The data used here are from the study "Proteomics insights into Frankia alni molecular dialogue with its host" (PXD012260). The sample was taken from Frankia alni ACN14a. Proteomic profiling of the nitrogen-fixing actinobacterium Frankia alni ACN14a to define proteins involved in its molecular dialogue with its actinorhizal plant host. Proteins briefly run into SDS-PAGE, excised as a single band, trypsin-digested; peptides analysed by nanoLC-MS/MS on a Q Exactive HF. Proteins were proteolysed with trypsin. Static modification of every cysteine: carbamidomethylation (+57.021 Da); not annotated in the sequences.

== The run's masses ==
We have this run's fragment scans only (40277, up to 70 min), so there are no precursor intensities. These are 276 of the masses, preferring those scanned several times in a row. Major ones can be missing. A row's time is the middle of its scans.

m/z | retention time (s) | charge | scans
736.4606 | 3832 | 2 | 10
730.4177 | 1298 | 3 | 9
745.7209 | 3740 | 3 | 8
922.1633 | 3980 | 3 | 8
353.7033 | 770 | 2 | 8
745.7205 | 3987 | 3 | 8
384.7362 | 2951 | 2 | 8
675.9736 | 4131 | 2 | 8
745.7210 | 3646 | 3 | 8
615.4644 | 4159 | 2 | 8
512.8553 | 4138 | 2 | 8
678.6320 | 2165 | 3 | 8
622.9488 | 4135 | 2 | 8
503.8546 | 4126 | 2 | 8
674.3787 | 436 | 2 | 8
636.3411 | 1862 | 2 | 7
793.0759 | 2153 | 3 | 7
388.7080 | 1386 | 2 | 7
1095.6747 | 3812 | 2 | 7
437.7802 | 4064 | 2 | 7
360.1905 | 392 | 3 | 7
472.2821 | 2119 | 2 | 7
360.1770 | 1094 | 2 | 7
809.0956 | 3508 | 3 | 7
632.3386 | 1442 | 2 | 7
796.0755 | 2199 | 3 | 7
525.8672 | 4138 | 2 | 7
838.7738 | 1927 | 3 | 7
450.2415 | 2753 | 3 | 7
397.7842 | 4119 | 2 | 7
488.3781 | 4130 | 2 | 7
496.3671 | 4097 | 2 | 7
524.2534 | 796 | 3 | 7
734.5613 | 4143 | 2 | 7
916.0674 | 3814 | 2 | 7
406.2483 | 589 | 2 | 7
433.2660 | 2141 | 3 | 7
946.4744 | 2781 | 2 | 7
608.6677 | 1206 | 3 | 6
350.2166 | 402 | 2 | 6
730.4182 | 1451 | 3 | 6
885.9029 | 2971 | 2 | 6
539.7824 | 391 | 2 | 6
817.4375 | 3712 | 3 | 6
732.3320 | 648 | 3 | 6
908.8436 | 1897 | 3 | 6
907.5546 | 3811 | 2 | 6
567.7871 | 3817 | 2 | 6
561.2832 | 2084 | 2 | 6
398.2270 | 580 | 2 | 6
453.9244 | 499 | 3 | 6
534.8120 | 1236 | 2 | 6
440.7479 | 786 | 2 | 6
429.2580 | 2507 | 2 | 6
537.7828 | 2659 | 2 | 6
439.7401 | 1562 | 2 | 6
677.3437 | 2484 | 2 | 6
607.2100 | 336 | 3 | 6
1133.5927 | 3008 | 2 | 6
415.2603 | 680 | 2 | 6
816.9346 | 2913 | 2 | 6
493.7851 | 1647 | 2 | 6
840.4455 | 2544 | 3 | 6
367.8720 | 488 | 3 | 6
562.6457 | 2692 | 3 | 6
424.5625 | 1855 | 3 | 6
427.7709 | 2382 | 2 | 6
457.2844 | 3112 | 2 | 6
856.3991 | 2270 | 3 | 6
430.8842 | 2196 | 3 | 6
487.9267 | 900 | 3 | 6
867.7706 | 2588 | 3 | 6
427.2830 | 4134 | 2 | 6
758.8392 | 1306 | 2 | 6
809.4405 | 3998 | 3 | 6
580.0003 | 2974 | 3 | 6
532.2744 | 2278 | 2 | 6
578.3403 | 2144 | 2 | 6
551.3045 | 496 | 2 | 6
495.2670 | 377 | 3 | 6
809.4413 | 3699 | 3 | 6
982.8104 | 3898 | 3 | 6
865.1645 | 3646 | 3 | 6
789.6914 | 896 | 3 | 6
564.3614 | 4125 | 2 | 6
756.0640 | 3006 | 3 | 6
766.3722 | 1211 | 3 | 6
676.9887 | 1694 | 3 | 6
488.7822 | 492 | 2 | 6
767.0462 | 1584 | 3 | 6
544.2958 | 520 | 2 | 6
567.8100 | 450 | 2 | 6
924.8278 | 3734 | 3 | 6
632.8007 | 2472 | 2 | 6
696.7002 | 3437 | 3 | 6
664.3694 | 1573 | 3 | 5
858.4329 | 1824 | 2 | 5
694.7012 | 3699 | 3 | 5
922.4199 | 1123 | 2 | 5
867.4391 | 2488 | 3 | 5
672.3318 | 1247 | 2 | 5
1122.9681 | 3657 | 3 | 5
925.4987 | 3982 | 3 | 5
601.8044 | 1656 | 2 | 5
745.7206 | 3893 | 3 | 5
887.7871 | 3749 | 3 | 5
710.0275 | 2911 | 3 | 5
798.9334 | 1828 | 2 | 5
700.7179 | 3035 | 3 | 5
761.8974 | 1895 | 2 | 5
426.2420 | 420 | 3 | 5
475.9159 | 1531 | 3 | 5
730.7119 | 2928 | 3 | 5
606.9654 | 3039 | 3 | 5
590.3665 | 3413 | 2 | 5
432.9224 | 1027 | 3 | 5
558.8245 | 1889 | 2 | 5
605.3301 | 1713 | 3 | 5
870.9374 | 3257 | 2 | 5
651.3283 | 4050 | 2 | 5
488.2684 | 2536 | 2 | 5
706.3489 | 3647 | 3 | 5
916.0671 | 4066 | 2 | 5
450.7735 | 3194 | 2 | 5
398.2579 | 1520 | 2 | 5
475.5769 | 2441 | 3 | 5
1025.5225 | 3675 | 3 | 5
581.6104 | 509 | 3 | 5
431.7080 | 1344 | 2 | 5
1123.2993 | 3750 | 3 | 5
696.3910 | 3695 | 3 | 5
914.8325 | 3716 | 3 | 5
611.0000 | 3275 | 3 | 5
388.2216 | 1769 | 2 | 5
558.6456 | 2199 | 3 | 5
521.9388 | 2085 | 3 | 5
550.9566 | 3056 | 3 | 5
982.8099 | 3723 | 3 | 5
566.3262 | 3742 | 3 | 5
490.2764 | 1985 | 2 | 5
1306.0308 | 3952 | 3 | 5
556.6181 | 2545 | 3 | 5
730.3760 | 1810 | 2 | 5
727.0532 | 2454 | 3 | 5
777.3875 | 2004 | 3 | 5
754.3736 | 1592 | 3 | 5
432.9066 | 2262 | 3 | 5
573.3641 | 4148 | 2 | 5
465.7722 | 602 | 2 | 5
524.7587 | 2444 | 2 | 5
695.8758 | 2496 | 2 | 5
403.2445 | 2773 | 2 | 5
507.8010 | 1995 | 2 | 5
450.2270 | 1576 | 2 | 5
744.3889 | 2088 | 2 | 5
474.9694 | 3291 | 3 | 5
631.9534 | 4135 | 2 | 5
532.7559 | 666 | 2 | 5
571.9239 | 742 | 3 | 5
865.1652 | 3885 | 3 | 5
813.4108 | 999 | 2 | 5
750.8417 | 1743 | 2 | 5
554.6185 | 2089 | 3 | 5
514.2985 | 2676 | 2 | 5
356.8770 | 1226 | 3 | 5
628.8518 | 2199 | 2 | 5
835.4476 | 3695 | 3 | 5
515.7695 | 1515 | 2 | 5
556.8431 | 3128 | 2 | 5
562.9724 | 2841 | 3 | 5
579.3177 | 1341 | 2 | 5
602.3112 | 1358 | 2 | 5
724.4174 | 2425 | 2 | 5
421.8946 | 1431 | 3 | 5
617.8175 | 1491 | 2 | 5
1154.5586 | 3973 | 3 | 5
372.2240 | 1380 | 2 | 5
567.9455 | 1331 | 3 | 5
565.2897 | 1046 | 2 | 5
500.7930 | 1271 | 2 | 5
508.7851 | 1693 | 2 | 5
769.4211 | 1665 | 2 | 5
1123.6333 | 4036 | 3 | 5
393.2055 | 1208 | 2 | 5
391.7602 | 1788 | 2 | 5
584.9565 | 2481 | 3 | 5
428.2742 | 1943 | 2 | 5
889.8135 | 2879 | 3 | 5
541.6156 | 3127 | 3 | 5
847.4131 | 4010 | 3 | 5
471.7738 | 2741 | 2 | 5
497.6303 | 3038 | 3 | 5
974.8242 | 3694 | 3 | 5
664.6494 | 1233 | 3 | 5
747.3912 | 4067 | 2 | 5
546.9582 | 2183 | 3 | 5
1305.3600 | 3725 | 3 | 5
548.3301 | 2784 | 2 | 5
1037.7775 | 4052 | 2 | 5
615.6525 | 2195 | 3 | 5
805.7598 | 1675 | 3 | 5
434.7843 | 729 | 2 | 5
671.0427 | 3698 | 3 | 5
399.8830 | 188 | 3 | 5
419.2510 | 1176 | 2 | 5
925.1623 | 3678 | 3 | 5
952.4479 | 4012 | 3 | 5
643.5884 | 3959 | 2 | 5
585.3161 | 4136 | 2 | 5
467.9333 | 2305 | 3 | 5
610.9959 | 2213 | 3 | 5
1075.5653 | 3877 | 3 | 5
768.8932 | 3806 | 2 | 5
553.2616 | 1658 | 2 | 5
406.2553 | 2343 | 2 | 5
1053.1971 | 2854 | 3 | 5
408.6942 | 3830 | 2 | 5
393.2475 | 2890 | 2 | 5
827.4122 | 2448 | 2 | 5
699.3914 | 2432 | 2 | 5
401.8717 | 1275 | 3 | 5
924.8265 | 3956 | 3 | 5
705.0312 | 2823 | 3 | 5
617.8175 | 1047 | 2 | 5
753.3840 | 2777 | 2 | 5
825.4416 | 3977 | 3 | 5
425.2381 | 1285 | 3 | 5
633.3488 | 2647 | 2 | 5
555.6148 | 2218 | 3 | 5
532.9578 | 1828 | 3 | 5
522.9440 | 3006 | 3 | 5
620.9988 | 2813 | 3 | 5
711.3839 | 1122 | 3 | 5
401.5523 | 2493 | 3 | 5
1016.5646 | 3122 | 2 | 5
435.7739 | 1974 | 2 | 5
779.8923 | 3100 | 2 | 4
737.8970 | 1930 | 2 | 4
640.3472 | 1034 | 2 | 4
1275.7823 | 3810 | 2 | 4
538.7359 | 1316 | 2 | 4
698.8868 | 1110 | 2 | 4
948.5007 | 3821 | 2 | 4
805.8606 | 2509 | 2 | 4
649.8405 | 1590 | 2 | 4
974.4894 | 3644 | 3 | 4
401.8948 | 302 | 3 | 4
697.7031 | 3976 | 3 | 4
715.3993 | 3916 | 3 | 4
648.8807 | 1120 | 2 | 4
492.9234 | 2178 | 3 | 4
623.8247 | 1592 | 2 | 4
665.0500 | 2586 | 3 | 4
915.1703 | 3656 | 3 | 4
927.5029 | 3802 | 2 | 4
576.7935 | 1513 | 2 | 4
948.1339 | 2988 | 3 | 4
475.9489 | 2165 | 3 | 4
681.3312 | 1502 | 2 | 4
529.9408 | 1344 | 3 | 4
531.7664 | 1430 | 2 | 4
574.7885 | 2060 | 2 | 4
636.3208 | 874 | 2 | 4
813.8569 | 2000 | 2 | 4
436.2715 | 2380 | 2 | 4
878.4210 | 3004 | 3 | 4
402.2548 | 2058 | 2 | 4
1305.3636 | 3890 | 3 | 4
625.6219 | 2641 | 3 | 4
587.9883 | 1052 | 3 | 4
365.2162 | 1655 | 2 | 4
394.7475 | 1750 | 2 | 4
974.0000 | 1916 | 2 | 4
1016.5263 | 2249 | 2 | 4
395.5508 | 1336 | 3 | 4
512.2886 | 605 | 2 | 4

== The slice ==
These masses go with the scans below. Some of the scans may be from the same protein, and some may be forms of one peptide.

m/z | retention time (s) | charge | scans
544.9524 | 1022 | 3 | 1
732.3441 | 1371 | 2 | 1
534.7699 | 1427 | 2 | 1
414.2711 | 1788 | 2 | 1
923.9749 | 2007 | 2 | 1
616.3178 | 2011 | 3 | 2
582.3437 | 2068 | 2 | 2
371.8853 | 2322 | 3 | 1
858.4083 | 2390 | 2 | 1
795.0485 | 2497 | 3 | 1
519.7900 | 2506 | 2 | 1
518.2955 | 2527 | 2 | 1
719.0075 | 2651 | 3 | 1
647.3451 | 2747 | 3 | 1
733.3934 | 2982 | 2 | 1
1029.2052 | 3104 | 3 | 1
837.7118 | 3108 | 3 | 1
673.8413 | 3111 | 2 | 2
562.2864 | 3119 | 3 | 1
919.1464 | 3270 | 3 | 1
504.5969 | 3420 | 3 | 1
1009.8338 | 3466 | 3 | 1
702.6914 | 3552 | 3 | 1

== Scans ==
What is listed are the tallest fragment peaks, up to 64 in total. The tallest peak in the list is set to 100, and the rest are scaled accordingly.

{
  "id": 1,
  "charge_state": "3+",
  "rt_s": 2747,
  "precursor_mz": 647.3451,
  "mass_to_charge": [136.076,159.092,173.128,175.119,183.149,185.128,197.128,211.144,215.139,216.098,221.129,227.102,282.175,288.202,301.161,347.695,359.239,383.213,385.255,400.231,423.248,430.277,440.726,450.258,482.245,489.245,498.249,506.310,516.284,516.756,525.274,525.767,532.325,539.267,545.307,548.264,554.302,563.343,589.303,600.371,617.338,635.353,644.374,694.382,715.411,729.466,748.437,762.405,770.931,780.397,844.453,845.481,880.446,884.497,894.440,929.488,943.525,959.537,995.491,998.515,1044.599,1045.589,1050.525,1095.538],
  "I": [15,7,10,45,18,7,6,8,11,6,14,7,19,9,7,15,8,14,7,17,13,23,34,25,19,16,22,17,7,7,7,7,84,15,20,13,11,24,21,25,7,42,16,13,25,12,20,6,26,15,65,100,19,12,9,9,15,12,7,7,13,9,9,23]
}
Peak assignments:
| m/z | ion |
|---|---|
| 845.481 | y7 |
| 175.119 | y1 |
| 635.353 | y5 |
| 440.726 | b8++ |
| 450.258 | b4 |
| 563.343 | b5 |
| 1095.538 | b10 |
| 748.437 | y6 |
| 282.175 | b5++ |
| 482.245 | b9-H2O++ |
| 880.446 | b8 |
| 183.149 | internal-PL-CO |
| 506.310 | y4 |
| 539.267 | b10-H2O++ |
| 347.695 | b6++ |
| 383.213 | b7++ |
| 423.248 | y7++ |
| 694.382 | b6 |
| 959.537 | y8 |
| 288.202 | y2 |
| 211.144 | internal-PL |
| 359.239 | y3 |
| 617.338 | y5-H2O |
| 185.128 | internal-AI |
| 216.098 | internal-TN |
First choice: VRGHLMADTNPLEFAIR
P(correct): 0.99

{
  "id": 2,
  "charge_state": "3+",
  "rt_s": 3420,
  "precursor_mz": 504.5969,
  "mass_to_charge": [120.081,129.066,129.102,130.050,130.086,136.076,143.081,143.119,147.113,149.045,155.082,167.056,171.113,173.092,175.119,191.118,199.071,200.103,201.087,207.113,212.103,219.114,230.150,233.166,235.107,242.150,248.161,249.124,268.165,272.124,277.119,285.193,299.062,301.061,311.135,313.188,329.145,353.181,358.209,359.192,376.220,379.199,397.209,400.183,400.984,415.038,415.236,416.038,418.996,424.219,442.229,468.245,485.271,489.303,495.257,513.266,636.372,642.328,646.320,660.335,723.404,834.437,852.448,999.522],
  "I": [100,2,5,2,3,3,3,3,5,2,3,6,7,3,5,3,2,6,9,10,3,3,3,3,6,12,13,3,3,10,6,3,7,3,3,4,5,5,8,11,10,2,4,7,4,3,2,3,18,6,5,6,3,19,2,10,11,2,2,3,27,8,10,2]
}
Peak assignments:
| m/z | ion |
|---|---|
| 120.081 | imm(F) |
| 723.404 | y6 |
| 489.303 | y4 |
| 248.161 | y2 |
| 242.150 | b3 |
| 359.192 | y3-NH3 |
| 636.372 | y5 |
| 513.266 | b6 |
| 852.448 | y7 |
| 207.113 | internal-SF-CO |
| 272.124 | internal-AAE |
| 376.220 | y3 |
| 201.087 | internal-AE |
| 358.209 | y3-H2O |
| 834.437 | y7-H2O |
| 171.113 | b2 |
| 235.107 | internal-SF |
| 200.103 | internal-GAA |
| 277.119 | internal-FE |
| 424.219 | b5-H2O |
| 442.229 | b5 |
| 147.113 | y1 |
| 329.145 | internal-GAAE |
| 129.102 | y1-H2O |
| 313.188 | b4 |
| 485.271 | a6 |
| 143.081 | internal-AA |
| 143.119 | a2 |
| 249.124 | internal-FE-CO |
| 219.114 | internal-AF |
| 660.335 | b7 |
| 285.193 | a4 |
| 191.118 | internal-AF-CO |
| 230.150 | y2-H2O |
| 173.092 | internal-AE-CO |
| 130.086 | y1-NH3 |
| 129.066 | internal-GA |
| 999.522 | y8 |
| 495.257 | b6-H2O |
| 642.328 | b7-H2O |
First choice: LGAAEAFESFLQTK
P(correct): 0.99

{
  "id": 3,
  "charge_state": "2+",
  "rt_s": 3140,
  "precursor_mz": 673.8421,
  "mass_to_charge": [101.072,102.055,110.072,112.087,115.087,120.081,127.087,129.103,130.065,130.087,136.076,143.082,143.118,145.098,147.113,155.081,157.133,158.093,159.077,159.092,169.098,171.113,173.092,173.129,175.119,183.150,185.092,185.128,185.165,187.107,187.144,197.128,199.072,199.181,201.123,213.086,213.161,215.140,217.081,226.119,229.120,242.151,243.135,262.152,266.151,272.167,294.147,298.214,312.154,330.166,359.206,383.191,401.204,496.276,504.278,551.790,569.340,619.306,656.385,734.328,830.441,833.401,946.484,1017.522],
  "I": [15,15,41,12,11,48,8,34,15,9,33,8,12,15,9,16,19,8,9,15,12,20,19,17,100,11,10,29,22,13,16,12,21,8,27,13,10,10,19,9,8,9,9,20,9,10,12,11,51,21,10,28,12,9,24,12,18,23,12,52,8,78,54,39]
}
Peak assignments:
| m/z | ion |
|---|---|
| 175.119 | y1 |
| 833.401 | y7 |
| 946.484 | y8 |
| 734.328 | y6 |
| 312.154 | b3-H2O |
| 1017.522 | y9 |
| 185.128 | internal-LA |
| 383.191 | b4-H2O |
| 201.123 | internal-SL |
| 504.278 | y4 |
| 619.306 | y5 |
| 185.165 | internal-LV-CO |
| 330.166 | b3 |
| 199.072 | b2-H2O |
| 262.152 | y2 |
| 217.081 | b2 |
| 157.133 | internal-LA-CO |
| 173.129 | internal-SL-CO |
| 102.055 | a1 |
| 401.204 | b4 |
| 112.087 | imm(R-NH3) |
| 298.214 | internal-LAL |
| 213.161 | internal-LV |
| 215.140 | internal-LE-CO |
| 243.135 | internal-LE |
| 496.276 | b5-H2O |
| 229.120 | internal-DL |
| 158.093 | y1-NH3 |
First choice: ESLALVDDLESR
P(correct): 0.99

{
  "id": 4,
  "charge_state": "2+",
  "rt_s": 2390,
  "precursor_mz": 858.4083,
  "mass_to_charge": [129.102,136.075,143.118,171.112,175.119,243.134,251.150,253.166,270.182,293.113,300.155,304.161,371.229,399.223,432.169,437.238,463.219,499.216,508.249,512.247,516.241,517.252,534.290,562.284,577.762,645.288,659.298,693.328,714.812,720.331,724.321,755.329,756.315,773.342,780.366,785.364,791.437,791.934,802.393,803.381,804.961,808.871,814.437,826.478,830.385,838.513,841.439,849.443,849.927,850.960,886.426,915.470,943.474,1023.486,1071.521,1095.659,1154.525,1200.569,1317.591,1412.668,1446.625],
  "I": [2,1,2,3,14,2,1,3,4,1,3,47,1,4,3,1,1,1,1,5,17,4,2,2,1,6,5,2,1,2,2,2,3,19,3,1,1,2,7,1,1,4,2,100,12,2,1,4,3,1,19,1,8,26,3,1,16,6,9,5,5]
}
Peak assignments:
| m/z | ion |
|---|---|
| 304.161 | y2 |
| 1023.486 | y8 |
| 773.342 | y6 |
| 886.426 | y7 |
| 516.241 | y4 |
| 1154.525 | y9 |
| 175.119 | y1 |
| 830.385 | b7 |
| 1317.591 | y10 |
| 943.474 | b8 |
| 802.393 | a7 |
| 1200.569 | b10 |
| 645.288 | y5 |
| 512.247 | y8++ |
| 659.298 | y10++ |
| 1446.625 | y11 |
| 808.871 | y13++ |
| 270.182 | b3 |
| 399.223 | b4 |
| 1071.521 | b9 |
| 756.315 | y6-NH3 |
| 300.155 | internal-GIE |
| 171.112 | internal-GI |
| 432.169 | internal-YMH |
| 780.366 | y12++ |
| 693.328 | b6 |
| 143.118 | internal-GI-CO |
| 129.102 | a2 |
| 534.290 | a5 |
| 562.284 | b5 |
| 755.329 | y6-H2O |
| 243.134 | internal-IE |
| 371.229 | a4 |
| 499.216 | y4-NH3 |
| 577.762 | y9++ |
| 915.470 | a8 |
| 136.075 | imm(Y) |
| 508.249 | internal-HIQE |
| 463.219 | internal-GIEY |
| 293.113 | internal-EY |
| 251.150 | internal-HI |
| 714.812 | y11-H2O++ |
First choice: VGIEYMHIQEPDER
P(correct): 0.99

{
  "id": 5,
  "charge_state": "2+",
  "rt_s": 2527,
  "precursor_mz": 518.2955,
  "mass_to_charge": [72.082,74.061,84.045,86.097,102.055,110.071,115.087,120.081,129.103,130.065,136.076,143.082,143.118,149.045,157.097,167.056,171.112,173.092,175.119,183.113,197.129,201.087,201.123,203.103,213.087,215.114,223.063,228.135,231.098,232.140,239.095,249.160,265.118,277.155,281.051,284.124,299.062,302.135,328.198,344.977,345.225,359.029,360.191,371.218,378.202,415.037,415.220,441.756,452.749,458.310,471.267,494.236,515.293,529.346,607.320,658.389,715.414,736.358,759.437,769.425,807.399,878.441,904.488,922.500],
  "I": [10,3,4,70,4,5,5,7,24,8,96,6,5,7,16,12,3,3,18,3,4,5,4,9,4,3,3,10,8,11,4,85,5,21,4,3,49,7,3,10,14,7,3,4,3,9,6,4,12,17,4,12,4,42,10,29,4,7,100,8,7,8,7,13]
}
Peak assignments:
| m/z | ion |
|---|---|
| 759.437 | y7 |
| 136.076 | imm(Y) |
| 249.160 | a2 |
| 86.097 | imm(L/I) |
| 529.346 | y5 |
| 658.389 | y6 |
| 277.155 | b2 |
| 175.119 | y1 |
| 458.310 | y4 |
| 345.225 | y3 |
| 922.500 | y8 |
| 452.749 | y8-H2O++ |
| 232.140 | y2 |
| 203.103 | internal-TE-CO |
| 231.098 | internal-TE |
| 302.135 | internal-TEA |
| 904.488 | y8-H2O |
| 415.220 | internal-TEAL |
| 265.118 | internal-YT |
| 143.118 | internal-IG-CO |
| 201.087 | internal-EA |
| 102.055 | imm(E) |
| 84.045 | imm(E-H2O) |
| 371.218 | y7-H2O++ |
| 213.087 | internal-TE-H2O |
| 171.112 | internal-IG |
| 215.114 | y2-NH3 |
| 173.092 | internal-EA-CO |
| 284.124 | internal-TEA-H2O |
| 328.198 | y3-NH3 |
| 378.202 | b3 |
| 74.061 | imm(T) |
| 360.191 | b3-H2O |
First choice: LYTEALIGR
P(correct): 0.99
Probable second peptide in the scan: GVAAELGFDR/2 at m/z 517.77, with b2 157.097, b3 228.135, y4 494.236, y5 607.320, y6 736.358, y7 807.399, y8 878.441

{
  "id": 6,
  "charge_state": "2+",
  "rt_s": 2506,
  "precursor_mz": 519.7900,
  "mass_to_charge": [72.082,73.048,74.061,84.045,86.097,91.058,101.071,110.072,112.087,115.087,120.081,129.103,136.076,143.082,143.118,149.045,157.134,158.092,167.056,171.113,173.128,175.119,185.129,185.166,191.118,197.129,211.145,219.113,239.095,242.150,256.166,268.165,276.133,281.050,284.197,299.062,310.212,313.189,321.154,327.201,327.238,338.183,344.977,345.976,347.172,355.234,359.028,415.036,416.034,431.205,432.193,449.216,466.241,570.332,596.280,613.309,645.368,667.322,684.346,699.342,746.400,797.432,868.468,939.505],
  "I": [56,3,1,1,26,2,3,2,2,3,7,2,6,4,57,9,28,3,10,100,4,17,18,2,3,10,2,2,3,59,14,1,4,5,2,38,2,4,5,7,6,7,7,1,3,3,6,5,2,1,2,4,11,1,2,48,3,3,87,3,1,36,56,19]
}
Peak assignments:
| m/z | ion |
|---|---|
| 171.113 | b2 |
| 684.346 | y5 |
| 242.150 | b3 |
| 143.118 | a2 |
| 868.468 | y7 |
| 72.082 | imm(V) |
| 613.309 | y4 |
| 797.432 | y6 |
| 157.134 | internal-AL-CO |
| 86.097 | imm(L/I) |
| 939.505 | y8 |
| 185.129 | internal-AL |
| 175.119 | y1 |
| 256.166 | internal-AAL |
| 466.241 | y3 |
| 327.201 | internal-AALA |
| 338.183 | y2 |
| 120.081 | imm(F) |
| 136.076 | imm(Y) |
| 327.238 | a4 |
| 321.154 | y2-NH3 |
| 276.133 | internal-FQ |
| 449.216 | y3-NH3 |
| 143.082 | internal-AA |
| 158.092 | y1-NH3 |
| 347.172 | internal-AFQ |
| 191.118 | internal-AF-CO |
| 667.322 | y5-NH3 |
| 101.071 | imm(Q) |
| 355.234 | b4 |
| 115.087 | internal-AA-CO |
| 596.280 | y4-NH3 |
| 219.113 | internal-AF |
| 112.087 | imm(R-NH3) |
| 84.045 | imm(Q-NH3) |
First choice: VAALAFQYR
P(correct): 0.99

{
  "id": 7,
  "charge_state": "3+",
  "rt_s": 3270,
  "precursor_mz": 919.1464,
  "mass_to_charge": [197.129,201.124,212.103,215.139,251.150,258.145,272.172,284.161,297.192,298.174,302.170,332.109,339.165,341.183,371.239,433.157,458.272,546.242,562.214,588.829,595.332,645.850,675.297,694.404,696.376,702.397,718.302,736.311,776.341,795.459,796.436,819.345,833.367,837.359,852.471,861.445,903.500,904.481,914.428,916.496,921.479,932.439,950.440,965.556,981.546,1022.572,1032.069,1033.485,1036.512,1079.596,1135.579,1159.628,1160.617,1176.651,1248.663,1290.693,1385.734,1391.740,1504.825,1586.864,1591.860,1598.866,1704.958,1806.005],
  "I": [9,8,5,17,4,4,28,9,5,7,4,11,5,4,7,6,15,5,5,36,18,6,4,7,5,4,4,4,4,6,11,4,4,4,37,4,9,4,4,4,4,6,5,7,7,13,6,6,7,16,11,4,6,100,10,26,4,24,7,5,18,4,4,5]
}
Peak assignments:
| m/z | ion |
|---|---|
| 1176.651 | y12 |
| 852.471 | y8 |
| 588.829 | y12++ |
| 272.172 | y2 |
| 1290.693 | y13 |
| 1391.740 | y14 |
| 595.332 | y5 |
| 1591.860 | y16 |
| 215.139 | b2 |
| 1079.596 | y11 |
| 458.272 | y4 |
| 1022.572 | y10 |
| 796.436 | y16++ |
| 332.109 | internal-TDD |
| 284.161 | internal-SVP |
| 903.500 | y18++ |
| 197.129 | b2-H2O |
| 201.124 | internal-VT |
| 965.556 | y9 |
| 1504.825 | y15 |
| 694.404 | y6 |
| 371.239 | y3 |
| 981.546 | y20++ |
| 1033.485 | b10-H2O |
| 645.850 | y13++ |
| 433.157 | internal-TTDD |
| 932.439 | b9-H2O |
| 1032.069 | y21++ |
| 696.376 | y14++ |
| 546.242 | b5 |
| 1806.005 | y18 |
| 212.103 | internal-NP |
| 950.440 | b9 |
| 258.145 | internal-TGV |
| 1159.628 | y12-NH3 |
| 675.297 | b6-H2O |
| 1704.958 | y17 |
| 776.341 | b7-H2O |
| 302.170 | internal-TIS |
| 833.367 | b8-H2O |
First choice: LTTDDFTGVTISLTNPGGIGTVHSVPR
P(correct): 0.99

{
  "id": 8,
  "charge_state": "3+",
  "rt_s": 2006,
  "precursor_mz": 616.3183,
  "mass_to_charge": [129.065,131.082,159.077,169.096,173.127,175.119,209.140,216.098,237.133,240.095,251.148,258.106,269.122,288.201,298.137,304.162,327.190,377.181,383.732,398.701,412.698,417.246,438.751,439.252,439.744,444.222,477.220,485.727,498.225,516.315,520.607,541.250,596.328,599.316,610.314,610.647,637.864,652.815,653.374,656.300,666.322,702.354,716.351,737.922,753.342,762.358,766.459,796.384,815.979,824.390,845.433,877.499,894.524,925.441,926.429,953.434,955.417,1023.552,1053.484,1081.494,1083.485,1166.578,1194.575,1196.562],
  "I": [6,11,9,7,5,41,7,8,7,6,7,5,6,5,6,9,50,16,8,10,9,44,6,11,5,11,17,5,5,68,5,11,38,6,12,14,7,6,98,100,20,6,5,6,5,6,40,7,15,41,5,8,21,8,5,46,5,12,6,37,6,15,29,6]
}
Peak assignments:
| m/z | ion |
|---|---|
| 656.300 | b6 |
| 653.374 | y5 |
| 516.315 | y4 |
| 327.190 | y5++ |
| 953.434 | b9 |
| 417.246 | y3 |
| 175.119 | y1 |
| 824.390 | b8 |
| 766.459 | y6 |
| 596.328 | y10++ |
| 1081.494 | b10 |
| 1194.575 | b11 |
| 894.524 | y7 |
| 666.322 | b12++ |
| 477.220 | b9++ |
| 377.181 | b7++ |
| 1166.578 | a11 |
| 610.647 | parent-NH3+++ |
| 1023.552 | y8 |
| 610.314 | parent-H2O+++ |
| 439.252 | y7-NH3++ |
| 444.222 | b4 |
| 541.250 | b10++ |
| 131.082 | a2 |
| 304.162 | y2 |
| 412.698 | b8++ |
| 159.077 | b2 |
| 925.441 | a9 |
| 383.732 | y6++ |
| 209.140 | internal-HV-CO |
| 237.133 | internal-HV |
| 251.148 | internal-LH |
| 169.096 | internal-PA |
First choice: SAERPDPAEQLHVLER
P(correct): 0.99

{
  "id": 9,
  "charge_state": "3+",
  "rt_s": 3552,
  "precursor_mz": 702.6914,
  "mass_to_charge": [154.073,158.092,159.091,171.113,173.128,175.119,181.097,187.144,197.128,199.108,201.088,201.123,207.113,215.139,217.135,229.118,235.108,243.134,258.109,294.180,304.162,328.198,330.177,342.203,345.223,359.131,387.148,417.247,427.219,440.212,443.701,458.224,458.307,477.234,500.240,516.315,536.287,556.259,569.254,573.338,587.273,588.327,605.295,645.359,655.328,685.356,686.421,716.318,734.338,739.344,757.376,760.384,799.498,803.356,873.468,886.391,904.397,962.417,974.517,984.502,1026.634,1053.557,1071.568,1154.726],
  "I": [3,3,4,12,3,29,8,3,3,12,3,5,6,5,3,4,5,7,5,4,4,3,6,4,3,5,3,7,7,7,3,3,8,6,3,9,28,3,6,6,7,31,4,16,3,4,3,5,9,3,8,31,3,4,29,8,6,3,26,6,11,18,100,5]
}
Peak assignments:
| m/z | ion |
|---|---|
| 1071.568 | y9 |
| 760.384 | y6 |
| 175.119 | y1 |
| 873.468 | y7 |
| 536.287 | y9++ |
| 974.517 | y8 |
| 1053.557 | y9-H2O |
| 645.359 | y5 |
| 171.113 | internal-PT-CO |
| 199.108 | internal-PT |
| 516.315 | y4 |
| 734.338 | b7 |
| 181.097 | internal-PT-H2O |
| 243.134 | internal-LE |
| 427.219 | internal-PTLD |
| 417.247 | y3 |
| 904.397 | b9-H2O |
| 477.234 | b4 |
| 207.113 | a2 |
| 258.109 | internal-EGA |
| 201.123 | internal-SL |
| 235.108 | b2 |
| 215.139 | internal-TI |
| 605.295 | b6 |
| 304.162 | y2 |
| 229.118 | internal-LD |
| 342.203 | internal-EVL |
| 803.356 | b8-H2O |
| 201.088 | internal-AE |
| 187.144 | internal-TI-CO |
| 655.328 | internal-PTLDEV |
| 556.259 | internal-PTLDE |
| 173.128 | internal-SL-CO |
| 197.128 | internal-TI-H2O |
| 158.092 | y1-NH3 |
First choice: FSLEGAESTIPTLDEVLER
P(correct): 0.99

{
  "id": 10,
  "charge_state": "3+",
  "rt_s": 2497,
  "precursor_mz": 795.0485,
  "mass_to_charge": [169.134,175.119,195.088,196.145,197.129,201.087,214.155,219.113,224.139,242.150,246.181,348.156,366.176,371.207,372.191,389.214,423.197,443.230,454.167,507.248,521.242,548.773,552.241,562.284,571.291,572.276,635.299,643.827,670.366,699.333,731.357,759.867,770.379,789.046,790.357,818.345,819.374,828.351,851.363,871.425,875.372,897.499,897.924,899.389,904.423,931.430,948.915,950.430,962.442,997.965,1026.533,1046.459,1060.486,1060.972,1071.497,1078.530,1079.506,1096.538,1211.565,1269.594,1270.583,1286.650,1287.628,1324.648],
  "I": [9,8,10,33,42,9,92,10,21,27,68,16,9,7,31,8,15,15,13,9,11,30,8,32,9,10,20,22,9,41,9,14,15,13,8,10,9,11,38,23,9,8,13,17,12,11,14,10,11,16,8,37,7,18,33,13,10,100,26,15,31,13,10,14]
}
Peak assignments:
| m/z | ion |
|---|---|
| 1096.538 | y11 |
| 214.155 | a2 |
| 246.181 | y2 |
| 1071.497 | y20++ |
| 562.284 | y6 |
| 372.191 | b3-NH3 |
| 1270.583 | b11-NH3 |
| 548.773 | y11++ |
| 242.150 | b2 |
| 1211.565 | y12 |
| 871.425 | y9 |
| 224.139 | b2-H2O |
| 635.299 | b11-H2O++ |
| 1060.972 | b20-NH3++ |
| 348.156 | internal-FAE |
| 997.965 | y19++ |
| 1269.594 | b11-H2O |
| 443.230 | b4-NH3 |
| 770.379 | y8 |
| 423.197 | internal-GHLD |
| 1324.648 | y13 |
| 759.867 | y15++ |
| 897.924 | y17++ |
| 1078.530 | y11-H2O |
| 789.046 | parent-H2O+++ |
| 904.423 | b8-H2O |
| 962.442 | y18++ |
| 521.242 | b9-H2O++ |
| 931.430 | b17-NH3++ |
| 195.088 | internal-GH |
| 1079.506 | y11-NH3 |
| 572.276 | b5-NH3 |
| 219.113 | internal-FA |
| 201.087 | internal-AE |
| 571.291 | b5-H2O |
| 366.176 | internal-HLD |
| 731.357 | y14++ |
| 389.214 | b3 |
| 371.207 | b3-H2O |
| 1060.486 | b20-H2O++ |
First choice: QIFAEFEGHLDPQTAHGSGDVK
P(correct): 0.99

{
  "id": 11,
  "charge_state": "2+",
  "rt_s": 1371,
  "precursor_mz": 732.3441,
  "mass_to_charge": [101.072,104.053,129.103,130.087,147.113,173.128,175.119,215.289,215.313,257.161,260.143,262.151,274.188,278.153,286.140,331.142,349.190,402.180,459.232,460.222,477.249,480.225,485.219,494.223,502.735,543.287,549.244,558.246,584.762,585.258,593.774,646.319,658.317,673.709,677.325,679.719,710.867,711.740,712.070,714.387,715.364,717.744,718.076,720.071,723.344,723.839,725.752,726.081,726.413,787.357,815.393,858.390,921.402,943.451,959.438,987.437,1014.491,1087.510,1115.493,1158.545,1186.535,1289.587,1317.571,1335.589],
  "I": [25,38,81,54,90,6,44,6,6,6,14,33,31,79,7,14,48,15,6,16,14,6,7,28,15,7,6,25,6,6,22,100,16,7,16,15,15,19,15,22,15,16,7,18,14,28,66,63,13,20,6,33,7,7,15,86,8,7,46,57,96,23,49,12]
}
Peak assignments:
| m/z | ion |
|---|---|
| 646.319 | y11++ |
| 1186.535 | b11 |
| 147.113 | y1 |
| 987.437 | b9 |
| 129.103 | y1-H2O |
| 278.153 | y2 |
| 1158.545 | a11 |
| 130.087 | y1-NH3 |
| 1317.571 | b12 |
| 349.190 | y3 |
| 1115.493 | b10 |
| 104.053 | imm(M) |
| 858.390 | b8 |
| 494.223 | b9++ |
| 101.072 | imm(Q) |
| 558.246 | b10++ |
| 593.774 | b11++ |
| 787.357 | b7 |
| 658.317 | b6 |
| 460.222 | y4-NH3 |
| 677.325 | y6 |
| 959.438 | a9 |
| 723.344 | parent-H2O++ |
| 331.142 | internal-QAM |
| 477.249 | y4 |
| 260.143 | y2-H2O |
| 921.402 | y8 |
| 543.287 | b5 |
| 485.219 | b9-H2O++ |
| 286.140 | b3 |
| 585.258 | b11-NH3++ |
| 549.244 | b10-H2O++ |
| 584.762 | b11-H2O++ |
First choice: GDITRDEAEQAMK
P(correct): 0.99

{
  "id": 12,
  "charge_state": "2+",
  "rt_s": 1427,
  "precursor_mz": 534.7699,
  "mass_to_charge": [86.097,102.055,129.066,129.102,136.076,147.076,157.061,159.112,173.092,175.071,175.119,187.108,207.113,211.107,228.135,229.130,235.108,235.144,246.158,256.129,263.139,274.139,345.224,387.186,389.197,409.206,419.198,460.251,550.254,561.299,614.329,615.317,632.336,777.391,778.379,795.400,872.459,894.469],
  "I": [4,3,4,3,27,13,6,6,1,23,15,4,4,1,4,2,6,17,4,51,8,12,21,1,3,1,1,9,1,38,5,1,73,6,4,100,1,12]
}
Peak assignments:
| m/z | ion |
|---|---|
| 795.400 | y7 |
| 632.336 | y6 |
| 256.129 | b3-H2O |
| 561.299 | y5 |
| 136.076 | imm(Y) |
| 175.071 | b2 |
| 345.224 | y3 |
| 235.144 | internal-VY-CO |
| 175.119 | y1 |
| 147.076 | a2 |
| 894.469 | y8 |
| 274.139 | b3 |
| 460.251 | y4 |
| 263.139 | internal-VY |
| 777.391 | y7-H2O |
| 157.061 | b2-H2O |
| 159.112 | internal-SV-CO |
| 235.108 | internal-YA |
| 614.329 | y6-H2O |
| 207.113 | internal-YA-CO |
| 778.379 | y7-NH3 |
| 246.158 | y2 |
| 187.108 | internal-SV |
| 389.197 | y7-H2O++ |
| 229.130 | y2-NH3 |
| 387.186 | internal-ATDV |
| 173.092 | internal-AT |
First choice: SSVYATDVAR
P(correct): 0.99

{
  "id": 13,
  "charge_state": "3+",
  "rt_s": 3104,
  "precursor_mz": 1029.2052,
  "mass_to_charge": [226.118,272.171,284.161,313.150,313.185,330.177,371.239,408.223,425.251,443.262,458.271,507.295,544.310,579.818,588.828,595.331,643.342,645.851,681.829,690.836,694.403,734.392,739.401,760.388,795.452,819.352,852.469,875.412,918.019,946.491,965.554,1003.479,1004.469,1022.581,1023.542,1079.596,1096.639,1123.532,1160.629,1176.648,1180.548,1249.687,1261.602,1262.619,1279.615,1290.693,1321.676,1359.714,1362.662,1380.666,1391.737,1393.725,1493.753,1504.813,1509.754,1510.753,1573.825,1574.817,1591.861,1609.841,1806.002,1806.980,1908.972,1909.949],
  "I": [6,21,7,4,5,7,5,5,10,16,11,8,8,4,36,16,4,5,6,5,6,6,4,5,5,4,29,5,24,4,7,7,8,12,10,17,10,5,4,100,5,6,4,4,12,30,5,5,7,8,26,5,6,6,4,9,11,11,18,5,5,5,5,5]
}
Peak assignments:
| m/z | ion |
|---|---|
| 1176.648 | y12 |
| 588.828 | y12++ |
| 1290.693 | y13 |
| 852.469 | y8 |
| 1391.737 | y14 |
| 272.171 | y2 |
| 1591.861 | y16 |
| 1079.596 | y11 |
| 443.262 | b4 |
| 595.331 | y5 |
| 1279.615 | b12 |
| 1022.581 | y10 |
| 458.271 | y4 |
| 1574.817 | y16-NH3 |
| 1023.542 | y21-NH3++ |
| 425.251 | b4-H2O |
| 544.310 | b5 |
| 1004.469 | b9-H2O |
| 1380.666 | b13 |
| 330.177 | b3 |
| 965.554 | y9 |
| 1362.662 | b13-H2O |
| 284.161 | internal-SVP |
| 681.829 | b13-H2O++ |
| 1504.813 | y15 |
| 1493.753 | b14 |
| 694.403 | y6 |
| 1806.002 | y18 |
| 645.851 | y13++ |
| 1180.548 | b11 |
| 690.836 | b13++ |
| 875.412 | b8 |
| 1123.532 | b10 |
| 1321.676 | y26++ |
| 795.452 | y7 |
| 371.239 | y3 |
| 760.388 | b7 |
| 1908.972 | b18 |
| 313.150 | b3-NH3 |
| 579.818 | y12-H2O++ |
| 1261.602 | b12-H2O |
First choice: SNKLTTDDFTGVTISLTNPGGIGTVHSVPR via the M+1 peak
P(correct): 0.99

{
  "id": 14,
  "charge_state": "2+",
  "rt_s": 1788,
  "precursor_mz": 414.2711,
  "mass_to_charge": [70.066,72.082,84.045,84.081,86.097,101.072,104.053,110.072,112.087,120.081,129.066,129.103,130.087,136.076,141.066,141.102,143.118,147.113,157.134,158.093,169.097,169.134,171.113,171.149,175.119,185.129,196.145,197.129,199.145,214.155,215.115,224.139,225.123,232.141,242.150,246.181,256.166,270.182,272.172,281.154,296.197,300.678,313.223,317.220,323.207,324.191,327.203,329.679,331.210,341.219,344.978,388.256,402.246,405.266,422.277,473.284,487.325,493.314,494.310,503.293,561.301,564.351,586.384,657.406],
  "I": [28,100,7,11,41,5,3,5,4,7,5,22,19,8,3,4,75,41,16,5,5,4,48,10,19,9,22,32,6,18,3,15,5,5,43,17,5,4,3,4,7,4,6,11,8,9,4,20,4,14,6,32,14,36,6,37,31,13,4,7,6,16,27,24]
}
Peak assignments:
| m/z | ion |
|---|---|
| 72.082 | imm(V) |
| 242.150 | b2 |
| 147.113 | y1 |
| 86.097 | imm(L/I) |
| 405.266 | parent-H2O++ |
| 388.256 | y4 |
| 487.325 | y5 |
| 129.103 | y1-H2O |
| 130.087 | y1-NH3 |
| 214.155 | a2 |
| 246.181 | y2 |
| 564.351 | b6-H2O |
| 224.139 | b2-H2O |
| 341.219 | b3 |
| 493.314 | b5-H2O |
| 317.220 | y3 |
| 84.081 | imm(K-NH3) |
| 171.149 | internal-VV-CO |
| 324.191 | b3-NH3 |
| 323.207 | b3-H2O |
| 84.045 | imm(Q-NH3) |
| 313.223 | a3 |
| 422.277 | b4-H2O |
| 199.145 | internal-VV |
| 225.123 | b2-NH3 |
| 101.072 | a1 |
| 270.182 | internal-VVA |
First choice: QLVVAAVK
P(correct): 0.99
Probable second peptide in the scan: AVALAAVGR/2 at m/z 414.26, with b2 171.113, y1 175.119, y2 232.141, y3 331.210, y4 402.246, y5 473.284, y7 657.406

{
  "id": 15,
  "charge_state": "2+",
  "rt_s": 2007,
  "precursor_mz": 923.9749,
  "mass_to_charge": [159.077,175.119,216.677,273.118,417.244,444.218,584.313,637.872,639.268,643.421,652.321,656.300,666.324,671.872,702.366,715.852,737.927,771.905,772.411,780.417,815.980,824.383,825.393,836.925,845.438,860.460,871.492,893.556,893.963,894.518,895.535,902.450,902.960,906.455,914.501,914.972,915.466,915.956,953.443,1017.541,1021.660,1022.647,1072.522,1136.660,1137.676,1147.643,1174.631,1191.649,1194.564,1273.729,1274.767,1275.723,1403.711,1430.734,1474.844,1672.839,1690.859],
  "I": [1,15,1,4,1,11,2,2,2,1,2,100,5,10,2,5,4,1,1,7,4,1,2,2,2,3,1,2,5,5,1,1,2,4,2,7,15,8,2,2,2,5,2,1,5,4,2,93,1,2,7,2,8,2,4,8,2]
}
The same neutral mass as scan 8, at another charge and at about the same time. Recurring here: that scan's b6, b8, b9, b11, b12++, y1, y3 and y7.
Peak assignments:
| m/z | ion |
|---|---|
| 656.300 | b6 |
| 1191.649 | y10 |
| 915.466 | parent-NH3++ |
| 175.119 | y1 |
| 444.218 | b4 |
| 1672.839 | b15 |
| 1403.711 | y12 |
| 914.972 | parent-H2O++ |
| 780.417 | y13++ |
| 894.518 | y7 |
| 666.324 | b12++ |
| 715.852 | b13++ |
| 1174.631 | y10-NH3 |
| 953.443 | b9 |
| 702.366 | y12++ |
| 836.925 | b15++ |
| 639.268 | b6-NH3 |
| 772.411 | b14++ |
| 824.383 | b8 |
| 1194.564 | b11 |
| 417.244 | y3 |
| 771.905 | y13-NH3++ |
| 159.077 | b2 |
First choice: SAERPDPAEQLHVLER
P(correct): 0.99

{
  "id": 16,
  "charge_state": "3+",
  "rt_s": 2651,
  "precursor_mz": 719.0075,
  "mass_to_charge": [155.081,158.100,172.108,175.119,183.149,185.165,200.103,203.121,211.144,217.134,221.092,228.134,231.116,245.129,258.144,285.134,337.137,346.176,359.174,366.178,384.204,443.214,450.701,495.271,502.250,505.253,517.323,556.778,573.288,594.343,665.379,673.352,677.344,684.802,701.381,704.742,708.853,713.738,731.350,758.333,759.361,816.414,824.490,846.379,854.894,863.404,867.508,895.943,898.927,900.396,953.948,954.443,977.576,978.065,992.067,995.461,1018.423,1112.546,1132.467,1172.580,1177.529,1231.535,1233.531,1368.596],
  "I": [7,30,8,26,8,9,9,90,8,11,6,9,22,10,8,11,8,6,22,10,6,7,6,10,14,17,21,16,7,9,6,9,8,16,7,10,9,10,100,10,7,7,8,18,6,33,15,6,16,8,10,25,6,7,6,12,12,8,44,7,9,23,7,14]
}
Peak assignments:
| m/z | ion |
|---|---|
| 731.350 | y6 |
| 203.121 | a2 |
| 1132.467 | y10 |
| 863.404 | y15++ |
| 175.119 | y1 |
| 954.443 | y17-NH3++ |
| 1231.535 | y11 |
| 359.174 | b3 |
| 231.116 | b2 |
| 846.379 | y7 |
| 505.253 | y4 |
| 684.802 | y12++ |
| 898.927 | y16++ |
| 1368.596 | y12 |
| 1018.423 | y9 |
| 285.134 | internal-FH |
| 758.333 | y13++ |
| 366.178 | y6++ |
| 495.271 | internal-PIFH |
| 953.948 | y17-H2O++ |
| 228.134 | internal-VQ |
| 200.103 | internal-QA |
| 594.343 | internal-PIFHV |
| 183.149 | internal-PI-CO |
| 172.108 | internal-QA-CO |
| 211.144 | internal-PI |
| 384.204 | internal-FHV |
| 854.894 | y15-NH3++ |
First choice: MVQAPIFHVNGDDPEACVR
P(correct): 0.99

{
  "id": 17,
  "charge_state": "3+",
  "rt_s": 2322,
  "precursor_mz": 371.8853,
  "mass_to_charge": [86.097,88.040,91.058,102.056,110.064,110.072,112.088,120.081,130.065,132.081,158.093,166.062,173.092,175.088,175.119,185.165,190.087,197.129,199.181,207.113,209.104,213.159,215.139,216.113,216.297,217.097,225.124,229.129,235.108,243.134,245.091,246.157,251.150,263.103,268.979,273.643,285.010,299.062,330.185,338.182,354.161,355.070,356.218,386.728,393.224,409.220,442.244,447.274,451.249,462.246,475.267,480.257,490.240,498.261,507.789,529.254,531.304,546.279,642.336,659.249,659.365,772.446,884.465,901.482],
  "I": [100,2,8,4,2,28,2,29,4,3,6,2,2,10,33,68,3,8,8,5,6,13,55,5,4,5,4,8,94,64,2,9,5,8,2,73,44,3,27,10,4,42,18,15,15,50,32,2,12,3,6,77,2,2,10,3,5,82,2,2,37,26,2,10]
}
Peak assignments:
| m/z | ion |
|---|---|
| 86.097 | imm(L/I) |
| 235.108 | internal-AY |
| 546.279 | y4 |
| 273.643 | y4++ |
| 185.165 | a2 |
| 243.134 | internal-LE |
| 215.139 | internal-LE-CO |
| 409.220 | y3 |
| 659.365 | y5 |
| 175.119 | y1 |
| 442.244 | y7-H2O++ |
| 110.072 | imm(H) |
| 330.185 | y5++ |
| 772.446 | y6 |
| 356.218 | internal-LEL |
| 386.728 | y6++ |
| 213.159 | b2 |
| 451.249 | y7++ |
| 901.482 | y7 |
| 338.182 | y2 |
| 507.789 | y8++ |
| 158.093 | y1-NH3 |
| 209.104 | internal-HA |
| 251.150 | internal-IH |
| 207.113 | internal-AY-CO |
| 102.056 | imm(E) |
| 225.124 | internal-LE-H2O |
| 529.254 | y4-NH3 |
| 112.088 | imm(R-NH3) |
| 884.465 | y7-NH3 |
| 642.336 | y5-NH3 |
First choice: VLELIHAYR
P(correct): 0.99

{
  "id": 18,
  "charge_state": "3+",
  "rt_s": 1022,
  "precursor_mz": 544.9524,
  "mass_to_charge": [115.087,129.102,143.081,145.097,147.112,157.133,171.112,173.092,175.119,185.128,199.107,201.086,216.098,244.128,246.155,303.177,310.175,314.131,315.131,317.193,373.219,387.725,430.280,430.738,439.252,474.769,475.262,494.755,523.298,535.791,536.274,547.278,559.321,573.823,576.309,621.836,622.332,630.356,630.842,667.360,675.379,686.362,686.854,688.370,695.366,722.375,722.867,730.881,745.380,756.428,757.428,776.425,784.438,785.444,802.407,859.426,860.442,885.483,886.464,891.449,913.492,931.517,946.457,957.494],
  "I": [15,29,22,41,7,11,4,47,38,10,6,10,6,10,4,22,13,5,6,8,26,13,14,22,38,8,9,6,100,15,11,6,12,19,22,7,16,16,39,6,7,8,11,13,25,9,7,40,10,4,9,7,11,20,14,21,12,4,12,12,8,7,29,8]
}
Peak assignments:
| m/z | ion |
|---|---|
| 523.298 | y10++ |
| 173.092 | b2 |
| 145.097 | a2 |
| 730.881 | y14++ |
| 630.842 | y12++ |
| 439.252 | y8++ |
| 175.119 | y1 |
| 695.366 | y13++ |
| 430.738 | y8-NH3++ |
| 143.081 | internal-AA |
| 573.823 | y11++ |
| 622.332 | y12-NH3++ |
| 115.087 | internal-AA-CO |
| 686.854 | y13-NH3++ |
| 244.128 | b3 |
| 201.086 | internal-AE |
| 722.375 | y14-NH3++ |
| 474.769 | y9++ |
| 686.362 | y13-H2O++ |
| 931.517 | y9-NH3 |
| 621.836 | y12-H2O++ |
| 216.098 | internal-NT |
| 315.131 | internal-AEN |
First choice: TAAENTPAPPPRPTGR
P(correct): 0.99
Probable second peptide in the scan: TPDTVTAASAR/2 at m/z 545.28, with b2 199.107, y2 246.155, y5 475.262, y6 576.309, y7 675.379, y8 776.425, y9 891.449

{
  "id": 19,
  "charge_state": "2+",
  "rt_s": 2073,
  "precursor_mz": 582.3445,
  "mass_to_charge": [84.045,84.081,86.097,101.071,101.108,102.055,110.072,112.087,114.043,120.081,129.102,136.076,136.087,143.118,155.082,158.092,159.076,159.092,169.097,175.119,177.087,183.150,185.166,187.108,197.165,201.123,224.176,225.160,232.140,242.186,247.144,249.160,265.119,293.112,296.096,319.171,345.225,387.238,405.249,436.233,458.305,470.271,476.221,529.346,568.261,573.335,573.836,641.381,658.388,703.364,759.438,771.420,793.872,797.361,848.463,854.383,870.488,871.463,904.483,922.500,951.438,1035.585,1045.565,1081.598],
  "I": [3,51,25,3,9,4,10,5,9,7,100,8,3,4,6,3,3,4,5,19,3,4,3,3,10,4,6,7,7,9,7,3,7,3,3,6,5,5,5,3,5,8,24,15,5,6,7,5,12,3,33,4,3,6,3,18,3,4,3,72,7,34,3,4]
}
Against scan 5, this peptide measures about 128.10 Da heavier. The peaks in common include that scan's y1, y2, y3, y4, y5, y6, y7 and y8. Moved by the same mass: scan 5's b2 to 405.249 (b3 here).
Peak assignments:
| m/z | ion |
|---|---|
| 922.500 | y8 |
| 84.081 | imm(K-NH3) |
| 1035.585 | y9 |
| 759.438 | y7 |
| 86.097 | imm(L/I) |
| 175.119 | y1 |
| 529.346 | y5 |
| 658.388 | y6 |
| 101.108 | a1 |
| 242.186 | b2 |
| 136.076 | imm(Y) |
| 232.140 | y2 |
| 225.160 | b2-NH3 |
| 265.119 | internal-YT |
| 573.836 | parent-H2O++ isotope |
| 224.176 | b2-H2O |
| 573.335 | parent-H2O++ |
| 387.238 | b3-H2O |
| 112.087 | imm(R-NH3) |
| 345.225 | y3 |
| 458.305 | y4 |
| 405.249 | b3 |
| 102.055 | imm(E) |
| 84.045 | imm(E-H2O) |
| 904.483 | y8-H2O |
| 158.092 | y1-NH3 |
First choice: KLYTEALIGR
P(correct): 0.99

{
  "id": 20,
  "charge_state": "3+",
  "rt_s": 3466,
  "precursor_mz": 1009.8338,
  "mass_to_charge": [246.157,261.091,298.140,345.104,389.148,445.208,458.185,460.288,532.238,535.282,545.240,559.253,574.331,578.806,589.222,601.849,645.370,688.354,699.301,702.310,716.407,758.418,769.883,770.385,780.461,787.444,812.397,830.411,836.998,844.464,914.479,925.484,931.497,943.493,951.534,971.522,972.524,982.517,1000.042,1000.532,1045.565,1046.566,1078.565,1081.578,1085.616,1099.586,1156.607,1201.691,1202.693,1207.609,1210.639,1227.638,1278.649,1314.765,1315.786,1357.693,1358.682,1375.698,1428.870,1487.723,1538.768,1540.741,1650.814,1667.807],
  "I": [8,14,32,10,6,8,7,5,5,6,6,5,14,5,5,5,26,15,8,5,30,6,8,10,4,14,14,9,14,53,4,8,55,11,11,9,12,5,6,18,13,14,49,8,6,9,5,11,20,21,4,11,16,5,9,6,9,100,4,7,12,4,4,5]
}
Peak assignments:
| m/z | ion |
|---|---|
| 1375.698 | y14 |
| 931.497 | y10 |
| 844.464 | y9 |
| 1078.565 | y11 |
| 298.140 | internal-PAE |
| 716.407 | y7 |
| 645.370 | y6 |
| 1207.609 | y12 |
| 1278.649 | y13 |
| 688.354 | y14++ |
| 812.397 | b8-H2O |
| 787.444 | y8 |
| 574.331 | y5 |
| 261.091 | internal-ME |
| 1538.768 | y15 |
| 1227.638 | b13 |
| 943.493 | b9 |
| 770.385 | y15++ isotope |
| 830.411 | b8 |
| 1358.682 | b14 |
| 1099.586 | b11 |
| 925.484 | b9-H2O |
| 1081.578 | b11-H2O |
| 246.157 | y2 |
| 445.208 | internal-PAEF |
| 769.883 | y15++ |
| 1487.723 | b15 |
| 1357.693 | y14-H2O |
| 389.148 | internal-GAME |
| 460.288 | y4 |
| 1156.607 | b12 |
| 532.238 | internal-PAEFS |
| 1667.807 | y16 |
| 559.253 | b5 |
| 914.479 | y10-NH3 |
First choice: LMEGQGTIIGVGAMEYPAEFSGAAANTLAR via the M+2 peak
P(correct): 0.99

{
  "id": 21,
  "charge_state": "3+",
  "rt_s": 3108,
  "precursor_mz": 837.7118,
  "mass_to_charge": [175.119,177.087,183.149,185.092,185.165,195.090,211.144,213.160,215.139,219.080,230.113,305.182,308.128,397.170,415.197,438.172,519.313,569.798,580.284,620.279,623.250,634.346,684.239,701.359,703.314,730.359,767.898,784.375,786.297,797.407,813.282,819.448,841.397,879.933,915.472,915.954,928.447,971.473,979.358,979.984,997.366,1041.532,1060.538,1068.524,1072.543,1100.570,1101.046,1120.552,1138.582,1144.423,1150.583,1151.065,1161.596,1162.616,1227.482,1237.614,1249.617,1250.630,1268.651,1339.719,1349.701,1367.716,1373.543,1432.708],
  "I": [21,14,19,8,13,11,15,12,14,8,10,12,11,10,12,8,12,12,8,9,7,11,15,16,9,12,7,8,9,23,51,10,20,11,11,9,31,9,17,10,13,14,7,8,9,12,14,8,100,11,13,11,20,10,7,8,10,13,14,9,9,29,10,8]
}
Peak assignments:
| m/z | ion |
|---|---|
| 1138.582 | y10 |
| 813.282 | b7 |
| 928.447 | y8 |
| 797.407 | y7 |
| 841.397 | y15-NH3++ |
| 183.149 | internal-PL-CO |
| 979.358 | b9-H2O |
| 684.239 | b6 |
| 211.144 | internal-PL |
| 1041.532 | y9 |
| 215.139 | internal-TI |
| 1250.630 | y11-NH3 isotope |
| 997.366 | b9 |
| 569.798 | y10++ |
| 305.182 | y3 |
| 519.313 | y5 |
| 1144.423 | b10 |
| 634.346 | y6 |
| 195.090 | b2 |
| 1373.543 | b12 |
| 1249.617 | y11-NH3 |
| 230.113 | internal-TQ |
| 620.279 | internal-PLMYD |
| 1349.701 | y12-H2O |
| 438.172 | b4 |
| 185.092 | internal-PS |
| 1120.552 | y10-H2O |
| 1227.482 | b11-H2O |
| 623.250 | b11++ |
First choice: GHNEMDEPSFTQPLMYDTIASK
P(correct): 0.99

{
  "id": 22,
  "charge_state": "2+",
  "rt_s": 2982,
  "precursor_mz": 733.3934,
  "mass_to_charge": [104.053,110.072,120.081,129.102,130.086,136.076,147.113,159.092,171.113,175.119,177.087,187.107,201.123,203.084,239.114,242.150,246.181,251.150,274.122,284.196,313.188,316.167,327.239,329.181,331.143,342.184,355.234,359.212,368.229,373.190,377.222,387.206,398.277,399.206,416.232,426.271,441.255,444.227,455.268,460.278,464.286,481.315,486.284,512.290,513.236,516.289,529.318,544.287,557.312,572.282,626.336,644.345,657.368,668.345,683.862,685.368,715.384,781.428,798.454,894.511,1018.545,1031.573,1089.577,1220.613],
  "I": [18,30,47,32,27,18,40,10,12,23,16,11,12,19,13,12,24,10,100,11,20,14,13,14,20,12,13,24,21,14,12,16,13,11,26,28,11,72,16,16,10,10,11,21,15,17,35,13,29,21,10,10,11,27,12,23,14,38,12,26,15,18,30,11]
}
Peak assignments:
| m/z | ion |
|---|---|
| 120.081 | imm(F) |
| 147.113 | y1 |
| 781.428 | y7 |
| 129.102 | y1-H2O |
| 110.072 | imm(H) |
| 1089.577 | b10 |
| 130.086 | y1-NH3 |
| 668.345 | y6 |
| 894.511 | y8 |
| 246.181 | y2 |
| 359.212 | y3-H2O |
| 685.368 | b6 |
| 572.282 | b5 |
| 1031.573 | y9 |
| 104.053 | imm(M) |
| 136.076 | imm(Y) |
| 516.289 | y9++ |
| 1018.545 | b9 |
| 316.167 | b3-H2O |
| 544.287 | a5 |
| 798.454 | b7 |
| 377.222 | y3 |
| 683.862 | y12++ |
| 284.196 | internal-IIG |
| 657.368 | a6 |
| 187.107 | b2 |
| 1220.613 | b11 |
First choice: VSFTHIIGYAMVK
P(correct): 0.90

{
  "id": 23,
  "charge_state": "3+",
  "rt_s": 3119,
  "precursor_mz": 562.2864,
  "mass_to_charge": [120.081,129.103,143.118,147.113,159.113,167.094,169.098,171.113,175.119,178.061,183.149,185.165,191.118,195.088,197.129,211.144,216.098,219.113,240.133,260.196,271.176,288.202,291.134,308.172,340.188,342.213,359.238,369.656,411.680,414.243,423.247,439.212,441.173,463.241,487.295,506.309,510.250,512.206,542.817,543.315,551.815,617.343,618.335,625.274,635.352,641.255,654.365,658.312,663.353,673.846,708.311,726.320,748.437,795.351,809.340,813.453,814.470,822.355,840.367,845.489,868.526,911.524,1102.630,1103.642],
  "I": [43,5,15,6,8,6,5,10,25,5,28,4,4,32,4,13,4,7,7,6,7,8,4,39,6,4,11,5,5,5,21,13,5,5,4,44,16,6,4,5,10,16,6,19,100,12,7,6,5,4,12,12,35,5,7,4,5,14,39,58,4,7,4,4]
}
Against scan 1, this peptide measures about 255.18 Da lighter. Shared peaks include scan 1's y1, y2, y3, y4, y5, y6, y7 and y7++. Moved by the same mass: that scan's b4 to 195.088 (b2 here), b5 to 308.172 (b3 here), b6 to 439.212 (b4 here), b8 to 625.274 (b6 here), b10 to 840.367 (b8 here).
Peak assignments:
| m/z | ion |
|---|---|
| 635.352 | y5 |
| 845.489 | y7 |
| 506.309 | y4 |
| 120.081 | imm(F) |
| 308.172 | b3 |
| 840.367 | b8 |
| 748.437 | y6 |
| 195.088 | b2 |
| 183.149 | internal-PL-CO |
| 175.119 | y1 |
| 423.247 | y7++ |
| 625.274 | b6 |
| 510.250 | b5 |
| 617.343 | y5-H2O |
| 822.355 | b8-H2O |
| 439.212 | b4 |
| 211.144 | internal-PL |
| 708.311 | b7-H2O |
| 726.320 | b7 |
| 359.238 | y3 |
| 288.202 | y2 |
| 271.176 | y2-NH3 |
| 219.113 | internal-FA |
| 340.188 | internal-PLE |
| 167.094 | a2 |
| 411.680 | b8-H2O++ |
| 414.243 | y7-H2O++ |
| 342.213 | y3-NH3 |
| 191.118 | internal-FA-CO |
| 216.098 | internal-TN |
First choice: GHLMADTNPLEFAIR
P(correct): 0.99

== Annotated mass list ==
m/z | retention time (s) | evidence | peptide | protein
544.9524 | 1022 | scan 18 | TAAENTPAPPPRPTGR | Uncharacterized protein (Q0RUG0)
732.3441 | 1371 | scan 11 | GDITRDEAEQAMK | sucA
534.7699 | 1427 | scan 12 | SSVYATDVAR | sucA
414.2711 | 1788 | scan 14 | QLVVAAVK | sucA
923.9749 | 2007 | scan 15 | SAERPDPAEQLHVLER | sucA
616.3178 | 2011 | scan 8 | SAERPDPAEQLHVLER | sucA
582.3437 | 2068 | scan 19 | KLYTEALIGR | sucA
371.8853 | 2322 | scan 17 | VLELIHAYR | sucA
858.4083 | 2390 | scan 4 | VGIEYMHIQEPDER | sucA
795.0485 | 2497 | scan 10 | QIFAEFEGHLDPQTAHGSGDVK | sucA
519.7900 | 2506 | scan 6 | VAALAFQYR | sucA
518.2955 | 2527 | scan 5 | LYTEALIGR | sucA
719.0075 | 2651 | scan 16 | MVQAPIFHVNGDDPEACVR | sucA
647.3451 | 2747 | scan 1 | VRGHLMADTNPLEFAIR | sucA
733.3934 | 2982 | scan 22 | VSFTHIIGYAMVK | sucA
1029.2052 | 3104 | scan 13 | SNKLTTDDFTGVTISLTNPGGIGTVHSVPR via the M+1 peak | sucA
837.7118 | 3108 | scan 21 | GHNEMDEPSFTQPLMYDTIASK | sucA
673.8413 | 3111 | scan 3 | ESLALVDDLESR | Uncharacterized protein (Q0RUG0)
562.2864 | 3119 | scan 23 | GHLMADTNPLEFAIR | sucA
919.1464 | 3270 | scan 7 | LTTDDFTGVTISLTNPGGIGTVHSVPR | sucA
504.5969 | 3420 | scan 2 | LGAAEAFESFLQTK | sucA
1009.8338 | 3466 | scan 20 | LMEGQGTIIGVGAMEYPAEFSGAAANTLAR via the M+2 peak | sucA
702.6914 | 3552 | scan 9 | FSLEGAESTIPTLDEVLER | sucA

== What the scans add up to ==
- Scans 1, 2, 4, 5, 6, 7, 8, 9, 10, 11, 12, 13, 14, 15, 16, 17, 19, 20, 21, 22 and 23: 20 peptides of 2-oxoglutarate dehydrogenase, E1 component (SucA) (sucA, Q0RD67). These scans cover residues 218-230, 272-279, 302-361, 436-461, 510-523, 533-562, 569-587, 619-640, 749-786, 804-825 and 830-852 of its 1288 residues.
- Scans 3 and 18: 2 peptides of Uncharacterized protein (FRAAL0099, Q0RUG0). These scans cover residues 43-54 and 64-79 of its 115 residues.